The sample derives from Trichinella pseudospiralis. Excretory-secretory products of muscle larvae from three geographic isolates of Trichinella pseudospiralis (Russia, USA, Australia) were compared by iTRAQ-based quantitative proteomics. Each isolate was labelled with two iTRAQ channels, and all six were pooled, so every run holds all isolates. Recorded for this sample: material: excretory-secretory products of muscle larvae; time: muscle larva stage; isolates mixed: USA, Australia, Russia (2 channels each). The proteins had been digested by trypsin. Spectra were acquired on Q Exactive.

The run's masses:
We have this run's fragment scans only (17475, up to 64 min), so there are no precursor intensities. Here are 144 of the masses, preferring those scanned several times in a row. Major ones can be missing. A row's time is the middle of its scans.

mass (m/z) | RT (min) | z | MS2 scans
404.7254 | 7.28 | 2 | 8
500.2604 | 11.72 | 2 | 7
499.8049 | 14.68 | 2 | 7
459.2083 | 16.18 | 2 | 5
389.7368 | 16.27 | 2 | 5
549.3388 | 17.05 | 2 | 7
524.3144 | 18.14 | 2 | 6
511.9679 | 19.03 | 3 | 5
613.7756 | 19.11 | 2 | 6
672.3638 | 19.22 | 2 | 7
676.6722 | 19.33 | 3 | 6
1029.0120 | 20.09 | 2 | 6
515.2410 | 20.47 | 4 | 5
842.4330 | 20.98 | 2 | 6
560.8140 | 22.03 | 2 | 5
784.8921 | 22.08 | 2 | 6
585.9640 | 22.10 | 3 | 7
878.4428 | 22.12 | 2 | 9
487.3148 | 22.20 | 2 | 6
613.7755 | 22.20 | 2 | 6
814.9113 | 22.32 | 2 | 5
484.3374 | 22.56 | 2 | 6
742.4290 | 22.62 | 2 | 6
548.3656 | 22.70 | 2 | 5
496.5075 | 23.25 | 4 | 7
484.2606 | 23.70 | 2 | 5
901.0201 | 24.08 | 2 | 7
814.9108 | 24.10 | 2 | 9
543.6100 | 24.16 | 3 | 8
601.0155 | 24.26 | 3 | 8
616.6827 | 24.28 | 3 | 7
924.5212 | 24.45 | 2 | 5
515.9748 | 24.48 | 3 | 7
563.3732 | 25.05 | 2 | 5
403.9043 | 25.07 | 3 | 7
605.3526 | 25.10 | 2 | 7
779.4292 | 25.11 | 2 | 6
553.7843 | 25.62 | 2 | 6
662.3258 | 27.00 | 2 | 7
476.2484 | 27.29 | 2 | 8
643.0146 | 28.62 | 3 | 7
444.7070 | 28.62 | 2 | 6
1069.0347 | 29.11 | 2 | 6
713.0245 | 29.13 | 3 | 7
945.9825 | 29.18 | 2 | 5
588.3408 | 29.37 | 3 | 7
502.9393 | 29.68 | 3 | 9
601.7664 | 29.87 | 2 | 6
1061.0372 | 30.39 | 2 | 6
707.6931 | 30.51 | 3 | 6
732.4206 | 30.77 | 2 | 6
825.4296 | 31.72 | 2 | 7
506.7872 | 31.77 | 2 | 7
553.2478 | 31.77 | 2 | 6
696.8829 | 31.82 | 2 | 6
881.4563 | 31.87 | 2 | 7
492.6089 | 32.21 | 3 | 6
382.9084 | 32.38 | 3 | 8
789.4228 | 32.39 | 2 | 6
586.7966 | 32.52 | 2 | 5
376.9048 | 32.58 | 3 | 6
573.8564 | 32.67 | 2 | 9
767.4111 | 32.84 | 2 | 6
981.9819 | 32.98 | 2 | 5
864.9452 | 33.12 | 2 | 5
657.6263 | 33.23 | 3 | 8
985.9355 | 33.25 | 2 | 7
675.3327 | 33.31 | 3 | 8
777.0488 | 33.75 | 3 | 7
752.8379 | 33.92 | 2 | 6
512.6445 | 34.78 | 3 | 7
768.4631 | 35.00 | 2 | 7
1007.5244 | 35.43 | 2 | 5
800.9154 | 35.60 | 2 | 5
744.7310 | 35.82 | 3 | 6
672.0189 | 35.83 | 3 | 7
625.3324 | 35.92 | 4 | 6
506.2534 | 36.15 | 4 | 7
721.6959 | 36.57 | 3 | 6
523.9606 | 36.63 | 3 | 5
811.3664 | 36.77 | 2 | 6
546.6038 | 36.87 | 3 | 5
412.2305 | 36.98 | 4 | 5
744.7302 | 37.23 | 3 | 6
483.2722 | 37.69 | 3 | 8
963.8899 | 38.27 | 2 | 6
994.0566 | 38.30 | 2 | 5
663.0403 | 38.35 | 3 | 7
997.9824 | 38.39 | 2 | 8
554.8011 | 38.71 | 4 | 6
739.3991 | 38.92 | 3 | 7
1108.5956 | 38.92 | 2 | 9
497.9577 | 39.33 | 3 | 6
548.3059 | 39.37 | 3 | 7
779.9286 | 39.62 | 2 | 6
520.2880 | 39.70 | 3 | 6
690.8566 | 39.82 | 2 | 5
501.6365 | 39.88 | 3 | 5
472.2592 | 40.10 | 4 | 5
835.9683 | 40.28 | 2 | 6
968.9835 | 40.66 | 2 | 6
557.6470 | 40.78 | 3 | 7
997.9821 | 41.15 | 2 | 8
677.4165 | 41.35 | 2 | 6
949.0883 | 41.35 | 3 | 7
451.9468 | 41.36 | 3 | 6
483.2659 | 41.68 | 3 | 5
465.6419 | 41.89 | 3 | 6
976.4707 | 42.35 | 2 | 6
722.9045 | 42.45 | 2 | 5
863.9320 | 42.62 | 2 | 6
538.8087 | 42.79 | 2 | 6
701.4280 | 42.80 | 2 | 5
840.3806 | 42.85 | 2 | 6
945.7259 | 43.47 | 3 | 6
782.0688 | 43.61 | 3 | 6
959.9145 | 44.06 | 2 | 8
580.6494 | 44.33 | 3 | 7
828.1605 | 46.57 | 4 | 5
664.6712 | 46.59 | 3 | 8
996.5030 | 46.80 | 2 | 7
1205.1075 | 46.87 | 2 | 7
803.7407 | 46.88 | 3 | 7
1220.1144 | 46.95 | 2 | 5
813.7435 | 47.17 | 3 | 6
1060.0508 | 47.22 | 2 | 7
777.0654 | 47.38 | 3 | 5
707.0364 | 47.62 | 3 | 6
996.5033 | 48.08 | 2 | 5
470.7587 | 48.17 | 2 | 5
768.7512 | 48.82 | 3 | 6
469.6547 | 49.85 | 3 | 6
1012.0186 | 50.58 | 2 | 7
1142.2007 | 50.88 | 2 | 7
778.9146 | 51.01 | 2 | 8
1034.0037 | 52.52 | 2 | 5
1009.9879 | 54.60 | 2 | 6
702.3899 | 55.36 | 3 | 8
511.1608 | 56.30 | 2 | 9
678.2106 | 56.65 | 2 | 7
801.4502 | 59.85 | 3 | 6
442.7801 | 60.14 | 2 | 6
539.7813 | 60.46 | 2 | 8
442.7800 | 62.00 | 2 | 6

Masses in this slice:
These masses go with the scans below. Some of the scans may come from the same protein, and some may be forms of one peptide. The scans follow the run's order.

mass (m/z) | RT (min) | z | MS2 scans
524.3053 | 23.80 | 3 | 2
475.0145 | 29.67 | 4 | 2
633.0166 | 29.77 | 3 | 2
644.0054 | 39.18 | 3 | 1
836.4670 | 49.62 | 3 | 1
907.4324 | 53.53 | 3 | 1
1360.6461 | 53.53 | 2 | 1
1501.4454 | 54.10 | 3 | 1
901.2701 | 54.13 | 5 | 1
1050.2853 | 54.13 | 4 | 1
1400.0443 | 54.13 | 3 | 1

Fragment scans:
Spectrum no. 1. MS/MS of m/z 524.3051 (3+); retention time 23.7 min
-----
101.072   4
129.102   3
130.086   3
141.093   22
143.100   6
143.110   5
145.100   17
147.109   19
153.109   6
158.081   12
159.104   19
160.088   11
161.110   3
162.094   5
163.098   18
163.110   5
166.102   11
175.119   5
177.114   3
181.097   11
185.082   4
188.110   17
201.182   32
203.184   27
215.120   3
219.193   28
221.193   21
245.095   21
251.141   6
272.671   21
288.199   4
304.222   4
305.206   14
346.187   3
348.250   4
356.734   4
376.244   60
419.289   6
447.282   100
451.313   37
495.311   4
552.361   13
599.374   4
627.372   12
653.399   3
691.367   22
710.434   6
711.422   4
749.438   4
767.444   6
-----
Peak identities:
ion	m/z
intact tag	305.206
a1	348.250
b1	376.244
a2	419.289
b2	447.282
y1	451.313
y2	552.361
b4-CH4SO	627.372
y3	653.399
b4	691.367
y4	710.434
y5-H2O	749.438
y5	767.444
Candidate peptides:
1. [iTRAQ8plex]-AAPM[Oxidation]LGGTTK[iTRAQ8plex] (0.99)
Source protein: Uncharacterized protein (T4D_9123, A0A0V1G001)

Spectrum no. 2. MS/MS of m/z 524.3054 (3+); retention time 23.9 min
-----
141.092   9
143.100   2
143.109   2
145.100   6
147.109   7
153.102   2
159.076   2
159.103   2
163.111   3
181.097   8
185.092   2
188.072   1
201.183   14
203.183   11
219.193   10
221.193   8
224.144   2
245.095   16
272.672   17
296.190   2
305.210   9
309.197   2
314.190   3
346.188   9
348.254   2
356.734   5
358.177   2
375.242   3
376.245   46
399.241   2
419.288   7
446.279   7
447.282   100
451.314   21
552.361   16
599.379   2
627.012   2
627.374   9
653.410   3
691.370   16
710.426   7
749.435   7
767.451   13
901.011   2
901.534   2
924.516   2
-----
The same precursor as scan 1 and at about the same time. Recurring here: scan 1's b1, b2, b4, y1, y2, y3, y4 and y5.
Peak identities:
ion	m/z
internal GT	159.076
internal PM[Oxidation]	245.095
intact tag	305.210
a1	348.254
internal PM[Oxidation]L	358.177
b1	376.245
a2	419.288
b2	447.282
y1	451.314
y2	552.361
b4-CH4SO	627.374
y3	653.410
b4	691.370
y4	710.426
y5-H2O	749.435
y5	767.451
Candidate peptides:
1. [iTRAQ8plex]-AAPM[Oxidation]LGGTTK[iTRAQ8plex] (0.99)
Source protein: Uncharacterized protein (T4D_9123, A0A0V1G001)

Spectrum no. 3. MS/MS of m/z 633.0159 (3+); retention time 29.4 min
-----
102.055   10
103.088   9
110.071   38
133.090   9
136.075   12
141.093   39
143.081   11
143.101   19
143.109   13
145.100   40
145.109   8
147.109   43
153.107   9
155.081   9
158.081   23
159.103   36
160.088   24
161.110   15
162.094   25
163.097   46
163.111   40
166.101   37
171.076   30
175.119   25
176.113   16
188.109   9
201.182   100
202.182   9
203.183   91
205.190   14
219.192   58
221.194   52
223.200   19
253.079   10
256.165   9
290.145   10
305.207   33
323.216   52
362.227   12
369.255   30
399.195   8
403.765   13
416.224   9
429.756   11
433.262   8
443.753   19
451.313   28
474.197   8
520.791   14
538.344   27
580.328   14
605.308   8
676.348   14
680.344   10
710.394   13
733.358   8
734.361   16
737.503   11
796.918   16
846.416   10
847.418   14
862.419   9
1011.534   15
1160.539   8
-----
Peak identities:
ion	m/z
intact tag	305.207
b1²⁺	369.255
b2²⁺	443.753
y1	451.313
b4²⁺	520.791
y2	538.344
b7²⁺	680.344
y4	710.394
b1	737.503
y7	1011.534
y8	1160.539
Candidate peptides:
1. [iTRAQ8plex]-K[iTRAQ8plex]C[Methylthio]PGFGDSK[iTRAQ8plex] (0.75)
Source protein: Uncharacterized protein (T4D_9123, A0A0V1G001), if the peptide is right

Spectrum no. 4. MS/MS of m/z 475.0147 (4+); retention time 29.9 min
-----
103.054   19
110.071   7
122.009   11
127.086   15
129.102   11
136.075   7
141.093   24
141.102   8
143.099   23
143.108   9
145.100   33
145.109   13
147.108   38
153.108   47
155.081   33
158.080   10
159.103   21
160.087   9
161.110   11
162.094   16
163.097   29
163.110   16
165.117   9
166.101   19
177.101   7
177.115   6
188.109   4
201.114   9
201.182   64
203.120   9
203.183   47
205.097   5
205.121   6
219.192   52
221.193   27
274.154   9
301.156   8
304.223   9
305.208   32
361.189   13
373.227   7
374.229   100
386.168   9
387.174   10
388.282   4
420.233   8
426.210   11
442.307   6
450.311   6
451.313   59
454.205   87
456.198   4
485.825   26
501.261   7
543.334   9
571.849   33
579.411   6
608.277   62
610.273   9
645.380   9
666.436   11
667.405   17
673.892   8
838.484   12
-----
Peak identities:
ion	m/z
intact tag	305.208
a1	426.210
y2²⁺	442.307
y1	451.313
b1	454.205
y3²⁺	485.825
y4²⁺	543.334
y5²⁺	571.849
b3	608.277
y6²⁺	645.380
y7²⁺	673.892
Candidate peptides:
1. [iTRAQ8plex]-C[Methylthio]PGFGDSK[iTRAQ8plex]K[iTRAQ8plex] (0.99)
Source protein: Uncharacterized protein (T4D_9123, A0A0V1G001)

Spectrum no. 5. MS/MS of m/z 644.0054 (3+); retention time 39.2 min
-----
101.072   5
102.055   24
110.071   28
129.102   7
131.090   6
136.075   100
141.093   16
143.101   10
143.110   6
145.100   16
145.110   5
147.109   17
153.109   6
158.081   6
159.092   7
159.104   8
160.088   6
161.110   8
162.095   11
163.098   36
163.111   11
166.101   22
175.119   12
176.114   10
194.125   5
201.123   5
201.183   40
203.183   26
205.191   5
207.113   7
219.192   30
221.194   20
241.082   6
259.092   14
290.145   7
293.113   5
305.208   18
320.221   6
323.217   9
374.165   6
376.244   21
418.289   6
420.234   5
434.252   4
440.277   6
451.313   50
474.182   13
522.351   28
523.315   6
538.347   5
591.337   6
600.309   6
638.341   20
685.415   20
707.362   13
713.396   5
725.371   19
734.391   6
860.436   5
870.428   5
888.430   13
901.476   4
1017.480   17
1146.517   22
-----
Peak identities:
ion	m/z
imm E	102.055
imm Y	136.075
intact tag	305.208
b1	376.244
y1	451.313
y2	522.351
b2	523.315
b3	638.341
y3	685.415
b4-H2O	707.362
b4	725.371
a5	860.436
b5-H2O	870.428
b5	888.430
b6	1017.480
b7	1146.517
Candidate peptides:
1. [iTRAQ8plex]-AFDSYEEVYAK[iTRAQ8plex] (0.99)
Source protein: Uncharacterized protein (T4D_9123, A0A0V1G001)

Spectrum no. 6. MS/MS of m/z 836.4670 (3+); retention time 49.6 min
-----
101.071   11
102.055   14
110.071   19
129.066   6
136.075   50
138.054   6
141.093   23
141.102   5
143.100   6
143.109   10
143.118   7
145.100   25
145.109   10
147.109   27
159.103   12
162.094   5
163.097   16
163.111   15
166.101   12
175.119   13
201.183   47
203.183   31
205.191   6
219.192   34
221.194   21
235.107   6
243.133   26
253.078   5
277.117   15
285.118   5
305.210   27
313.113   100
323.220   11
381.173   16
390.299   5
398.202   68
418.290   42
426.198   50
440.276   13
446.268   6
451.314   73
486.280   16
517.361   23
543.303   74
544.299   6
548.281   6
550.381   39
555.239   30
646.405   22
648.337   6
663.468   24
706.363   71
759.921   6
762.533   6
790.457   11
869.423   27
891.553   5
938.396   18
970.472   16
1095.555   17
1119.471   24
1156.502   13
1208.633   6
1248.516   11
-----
Peak identities:
ion	m/z
imm E	102.055
intact tag	305.210
a1	390.299
b1	418.290
y1	451.314
b2	517.361
y2	550.381
b3	646.405
y3	663.468
y4	762.533
b5	790.457
b8	1095.555
b9	1208.633
Candidate peptides:
1. [iTRAQ8plex]-IVEGSTM[Oxidation]GISSSFEVLVK[iTRAQ8plex] (0.99)
Source protein: Uncharacterized protein (T4D_9123, A0A0V1G001)

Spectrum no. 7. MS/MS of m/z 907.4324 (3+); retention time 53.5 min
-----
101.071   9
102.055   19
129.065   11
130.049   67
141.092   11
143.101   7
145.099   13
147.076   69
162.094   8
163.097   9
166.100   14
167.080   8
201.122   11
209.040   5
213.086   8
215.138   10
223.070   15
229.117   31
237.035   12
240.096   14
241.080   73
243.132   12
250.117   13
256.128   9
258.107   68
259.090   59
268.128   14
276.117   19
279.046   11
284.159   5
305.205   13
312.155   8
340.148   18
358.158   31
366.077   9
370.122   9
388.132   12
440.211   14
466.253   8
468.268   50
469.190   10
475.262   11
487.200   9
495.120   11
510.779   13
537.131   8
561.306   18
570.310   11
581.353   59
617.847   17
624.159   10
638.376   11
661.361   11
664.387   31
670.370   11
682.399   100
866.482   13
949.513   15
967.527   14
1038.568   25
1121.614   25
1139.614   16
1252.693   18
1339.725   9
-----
Peak identities:
ion	m/z
imm Q	101.071
imm E	102.055
y1-H2O	129.065
y1-NH3	130.049
y1	147.076
internal LS	201.122
internal SC[Methylthio]-CO	209.040
internal LT	215.138
internal EV	229.117
internal SC[Methylthio]	237.035
internal IE	243.132
y2-H2O	258.107
y2-NH3	259.090
y2	276.117
internal C[Methylthio]E	279.046
internal EEV-H2O	340.148
internal EEV	358.158
internal SC[Methylthio]E	366.077
internal EEE-H2O	370.122
internal EEE	388.132
b1	468.268
internal EEEV	487.200
b2	581.353
b3-H2O	664.387
b3	682.399
b5	866.482
b6-H2O	949.513
b6	967.527
b7	1038.568
b8	1139.614
b9	1252.693
b10	1339.725
Candidate peptides:
1. [iTRAQ8plex]-YLTPSTATLSC[Methylthio]EEEVEEVIEQ (0.99)
Source protein: Uncharacterized protein (T4D_9123, A0A0V1G001)

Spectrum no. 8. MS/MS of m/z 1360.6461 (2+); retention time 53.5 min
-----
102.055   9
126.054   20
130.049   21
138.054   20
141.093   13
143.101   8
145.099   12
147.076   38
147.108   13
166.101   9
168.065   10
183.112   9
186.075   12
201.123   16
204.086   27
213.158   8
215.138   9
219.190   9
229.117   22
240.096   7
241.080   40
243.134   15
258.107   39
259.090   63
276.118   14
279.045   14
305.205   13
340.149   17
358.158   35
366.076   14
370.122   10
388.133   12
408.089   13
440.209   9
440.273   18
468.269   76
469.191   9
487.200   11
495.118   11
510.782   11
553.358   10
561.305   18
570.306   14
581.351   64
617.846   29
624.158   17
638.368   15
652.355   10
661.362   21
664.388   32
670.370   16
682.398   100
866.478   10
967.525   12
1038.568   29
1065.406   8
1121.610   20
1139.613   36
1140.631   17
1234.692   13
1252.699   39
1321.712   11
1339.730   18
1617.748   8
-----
The same neutral mass as scan 7, in a different charge state and at about the same time. The peaks in common include that scan's b5, b6, b7, b8, b9, b10, y1 and y2.
Peak identities:
ion	m/z
imm E	102.055
y1-NH3	130.049
y1	147.076
internal LS-H2O	183.112
internal LS	201.123
internal VI	213.158
internal LT	215.138
internal EV	229.117
internal IE	243.134
y2-H2O	258.107
y2-NH3	259.090
y2	276.118
internal C[Methylthio]E	279.045
internal EEV-H2O	340.149
internal EEV	358.158
internal SC[Methylthio]E	366.076
internal EEE-H2O	370.122
internal EEE	388.133
a1	440.273
b1	468.269
internal EEEV	487.200
internal SC[Methylthio]EE	495.118
a2	553.358
b2	581.351
b3-H2O	664.388
b3	682.398
b5	866.478
b6	967.525
b7	1038.568
b8-H2O	1121.610
b8	1139.613
b9-H2O	1234.692
b9	1252.699
b10-H2O	1321.712
b10	1339.730
b12	1617.748
Candidate peptides:
1. [iTRAQ8plex]-YLTPSTATLSC[Methylthio]EEEVEEVIEQ (0.99)
Source protein: Uncharacterized protein (T4D_9123, A0A0V1G001)

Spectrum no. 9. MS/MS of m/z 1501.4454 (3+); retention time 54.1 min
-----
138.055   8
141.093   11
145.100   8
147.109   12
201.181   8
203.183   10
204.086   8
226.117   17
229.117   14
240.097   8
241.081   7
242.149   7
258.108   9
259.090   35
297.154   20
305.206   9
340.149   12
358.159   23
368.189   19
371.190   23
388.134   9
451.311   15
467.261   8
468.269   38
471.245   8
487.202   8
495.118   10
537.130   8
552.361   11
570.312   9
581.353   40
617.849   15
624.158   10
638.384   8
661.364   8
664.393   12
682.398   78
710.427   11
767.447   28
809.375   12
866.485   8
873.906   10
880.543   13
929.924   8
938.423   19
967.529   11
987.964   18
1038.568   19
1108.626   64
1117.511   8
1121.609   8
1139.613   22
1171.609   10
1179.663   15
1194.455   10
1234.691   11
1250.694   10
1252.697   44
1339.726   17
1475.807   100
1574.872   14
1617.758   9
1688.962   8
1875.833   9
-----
Compared with scan 8, the neutral mass is about 1782.04 Da heavier. The peaks in common include that scan's b3, b5, b6, b7, b8, b9, b10 and b12.
Peak identities:
ion	m/z
internal PQ	226.117
internal EV	229.117
internal EQ-H2O	240.097
internal EE-H2O	241.081
internal QI	242.149
internal EQ	258.108
internal EE	259.090
internal PQA	297.154
internal EEV-H2O	340.149
internal EEV	358.159
internal PQAA	368.189
internal IEQ	371.190
internal EEE	388.134
y1	451.311
b1	468.269
internal SC[Methylthio]EE	495.118
internal C[Methylthio]EEE	537.130
y2	552.361
b2	581.353
b3-H2O	664.393
b3	682.398
y4	710.427
y5	767.447
b5	866.485
b6	967.529
b7	1038.568
y8	1108.626
b8-H2O	1121.609
b8	1139.613
y9	1179.663
b9-H2O	1234.691
y10	1250.694
b9	1252.697
b10	1339.726
y12	1475.807
y13	1574.872
b12	1617.758
b14	1875.833
Candidate peptides:
1. [iTRAQ8plex]-YLTPSTATLSC[Methylthio]EEEVEEVIEQIIVPQAAPMLGGTTK[iTRAQ8plex] (0.99)
Source protein: Uncharacterized protein (T4D_9123, A0A0V1G001)

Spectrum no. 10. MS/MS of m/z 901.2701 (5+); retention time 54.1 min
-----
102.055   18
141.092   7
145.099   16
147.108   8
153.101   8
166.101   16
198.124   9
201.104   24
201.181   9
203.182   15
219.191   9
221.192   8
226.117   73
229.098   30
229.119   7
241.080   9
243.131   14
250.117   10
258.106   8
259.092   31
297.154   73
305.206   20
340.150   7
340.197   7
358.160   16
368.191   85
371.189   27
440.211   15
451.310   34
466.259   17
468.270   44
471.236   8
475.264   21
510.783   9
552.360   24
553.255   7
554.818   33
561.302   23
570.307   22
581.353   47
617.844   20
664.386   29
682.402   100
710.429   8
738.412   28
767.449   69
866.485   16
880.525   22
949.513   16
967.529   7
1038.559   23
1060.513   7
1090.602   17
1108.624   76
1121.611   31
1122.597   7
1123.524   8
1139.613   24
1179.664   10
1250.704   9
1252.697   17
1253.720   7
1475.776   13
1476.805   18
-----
The same neutral mass as scan 9, in a different charge state and at about the same time. Recurring here: scan 9's b9, y1, y2, y4, y5, y8, y9 and y10.
Peak identities:
ion	m/z
imm E	102.055
internal PQ-CO	198.124
internal PM-CO	201.104
internal PQ	226.117
internal PM	229.098
internal EE-H2O	241.080
internal IE	243.131
internal EQ	258.106
internal EE	259.092
internal PQA	297.154
internal EEV	358.160
internal PQAA	368.191
internal IEQ	371.189
y1	451.310
b1	468.270
y2	552.360
y8²⁺	554.818
b2	581.353
b3-H2O	664.386
b3	682.402
y4	710.429
y12²⁺	738.412
y5	767.449
b5	866.485
y6	880.525
b6-H2O	949.513
b6	967.529
b7	1038.559
y8-H2O	1090.602
y8	1108.624
b8-H2O	1121.611
b8	1139.613
y9	1179.664
y10	1250.704
b9	1252.697
Candidate peptides:
1. [iTRAQ8plex]-YLTPSTATLSC[Methylthio]EEEVEEVIEQIIVPQAAPMLGGTTK[iTRAQ8plex] (0.90)
Source protein: Uncharacterized protein (T4D_9123, A0A0V1G001)

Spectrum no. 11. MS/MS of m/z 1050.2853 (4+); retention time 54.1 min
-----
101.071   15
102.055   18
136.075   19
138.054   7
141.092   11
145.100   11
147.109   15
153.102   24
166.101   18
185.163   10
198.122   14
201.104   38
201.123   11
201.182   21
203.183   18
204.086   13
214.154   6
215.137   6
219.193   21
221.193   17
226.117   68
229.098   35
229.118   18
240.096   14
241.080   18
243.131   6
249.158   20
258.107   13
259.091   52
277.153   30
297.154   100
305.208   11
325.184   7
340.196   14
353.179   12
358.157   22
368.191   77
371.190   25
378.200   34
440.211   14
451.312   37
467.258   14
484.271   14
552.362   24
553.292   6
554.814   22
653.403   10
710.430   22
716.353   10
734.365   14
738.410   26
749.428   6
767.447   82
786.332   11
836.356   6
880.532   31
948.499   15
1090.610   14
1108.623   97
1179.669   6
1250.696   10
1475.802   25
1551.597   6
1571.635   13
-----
Against scan 10, the neutral mass is about 304.20 Da lighter. Recurring here: scan 10's y4, y5, y6, y8, y8²⁺, y9, y10 and y12²⁺. Shifted by that mass: scan 10's b2 to 277.153, b3 to 378.200, b7 to 734.365, b9 to 948.499.
Peak identities:
ion	m/z
imm Q	101.071
imm E	102.055
imm Y	136.075
a2	249.158
b2	277.153
internal PQA	297.154
intact tag	305.208
internal VPQ	325.184
internal IEQ-H2O	353.179
internal EEV	358.157
internal PQAA	368.191
internal IEQ	371.190
b3	378.200
y1	451.312
internal IEQI	484.271
y2	552.362
y8²⁺	554.814
y3	653.403
y4	710.430
b7-H2O	716.353
b7	734.365
y12²⁺	738.410
y5-H2O	749.428
y5	767.447
y6	880.532
b9	948.499
y8-H2O	1090.610
y8	1108.623
y9	1179.669
y10	1250.696
y12	1475.802
b14	1571.635
Candidate peptides:
1. YLTPSTATLSC[Methylthio]EEEVEEVIEQIIVPQAAPMLGGTTK[iTRAQ8plex] (0.90)
Source protein: Uncharacterized protein (T4D_9123, A0A0V1G001)

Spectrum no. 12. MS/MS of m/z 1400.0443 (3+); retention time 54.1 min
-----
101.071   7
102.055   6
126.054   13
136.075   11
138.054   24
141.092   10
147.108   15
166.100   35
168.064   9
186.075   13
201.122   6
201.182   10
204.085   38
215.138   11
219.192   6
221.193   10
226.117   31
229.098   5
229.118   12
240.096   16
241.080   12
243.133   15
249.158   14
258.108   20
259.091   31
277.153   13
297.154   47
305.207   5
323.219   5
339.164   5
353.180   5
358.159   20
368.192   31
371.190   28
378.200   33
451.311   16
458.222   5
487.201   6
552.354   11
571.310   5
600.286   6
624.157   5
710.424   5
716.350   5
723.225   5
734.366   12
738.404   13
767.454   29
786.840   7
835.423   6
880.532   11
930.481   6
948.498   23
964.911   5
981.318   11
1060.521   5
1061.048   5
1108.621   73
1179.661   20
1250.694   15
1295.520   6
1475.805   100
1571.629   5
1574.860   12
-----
The same neutral mass as scan 11, in a different charge state and at about the same time. The peaks in common include that scan's y4, y5, y6, y8, y9, y10, y12 and y12²⁺.
Peak identities:
ion	m/z
imm Q	101.071
imm E	102.055
imm Y	136.075
internal LS	201.122
internal LT	215.138
internal PQ	226.117
internal PM	229.098
internal EV	229.118
internal EQ-H2O	240.096
internal EE-H2O	241.080
internal IE	243.133
a2	249.158
internal EQ	258.108
internal EE	259.091
b2	277.153
internal PQA	297.154
internal IEQ-H2O	353.180
internal EEV	358.159
internal PQAA	368.192
internal IEQ	371.190
b3	378.200
y1	451.311
internal PSTAT	458.222
internal EEEV	487.201
y2	552.354
y4	710.424
b7-H2O	716.350
b7	734.366
y12²⁺	738.404
y5	767.454
b8	835.423
y6	880.532
b9-H2O	930.481
b9	948.498
y8	1108.621
y9	1179.661
y10	1250.694
y12	1475.805
b14	1571.629
y13	1574.860
Candidate peptides:
1. YLTPSTATLSC[Methylthio]EEEVEEVIEQIIVPQAAPMLGGTTK[iTRAQ8plex] (0.90)
Source protein: Uncharacterized protein (T4D_9123, A0A0V1G001)

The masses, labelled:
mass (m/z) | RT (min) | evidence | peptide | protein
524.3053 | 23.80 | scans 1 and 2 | [iTRAQ8plex]-AAPM[Oxidation]LGGTTK[iTRAQ8plex] | Uncharacterized protein (A0A0V1G001)
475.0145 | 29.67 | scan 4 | [iTRAQ8plex]-C[Methylthio]PGFGDSK[iTRAQ8plex]K[iTRAQ8plex] | Uncharacterized protein (A0A0V1G001)
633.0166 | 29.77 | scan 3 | [iTRAQ8plex]-K[iTRAQ8plex]C[Methylthio]PGFGDSK[iTRAQ8plex] (uncertain) | Uncharacterized protein (A0A0V1G001), if the peptide is right
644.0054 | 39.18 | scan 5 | [iTRAQ8plex]-AFDSYEEVYAK[iTRAQ8plex] | Uncharacterized protein (A0A0V1G001)
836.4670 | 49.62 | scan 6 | [iTRAQ8plex]-IVEGSTM[Oxidation]GISSSFEVLVK[iTRAQ8plex] | Uncharacterized protein (A0A0V1G001)
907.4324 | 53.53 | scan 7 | [iTRAQ8plex]-YLTPSTATLSC[Methylthio]EEEVEEVIEQ | Uncharacterized protein (A0A0V1G001)
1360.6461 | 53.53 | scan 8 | [iTRAQ8plex]-YLTPSTATLSC[Methylthio]EEEVEEVIEQ | Uncharacterized protein (A0A0V1G001)
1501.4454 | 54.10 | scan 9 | [iTRAQ8plex]-YLTPSTATLSC[Methylthio]EEEVEEVIEQIIVPQAAPMLGGTTK[iTRAQ8plex] | Uncharacterized protein (A0A0V1G001)
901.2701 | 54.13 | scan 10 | [iTRAQ8plex]-YLTPSTATLSC[Methylthio]EEEVEEVIEQIIVPQAAPMLGGTTK[iTRAQ8plex] | Uncharacterized protein (A0A0V1G001)
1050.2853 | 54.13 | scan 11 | YLTPSTATLSC[Methylthio]EEEVEEVIEQIIVPQAAPMLGGTTK[iTRAQ8plex] | Uncharacterized protein (A0A0V1G001)
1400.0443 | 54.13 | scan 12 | YLTPSTATLSC[Methylthio]EEEVEEVIEQIIVPQAAPMLGGTTK[iTRAQ8plex] | Uncharacterized protein (A0A0V1G001)

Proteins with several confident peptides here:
- Scans 1, 2, 4, 5, 6, 7, 8, 9, 10, 11 and 12: 6 peptides of Uncharacterized protein (T4D_9123, A0A0V1G001). These scans cover residues 388-423, 457-474 and 484-503 of its 520 residues. Scan 3 may belong here too.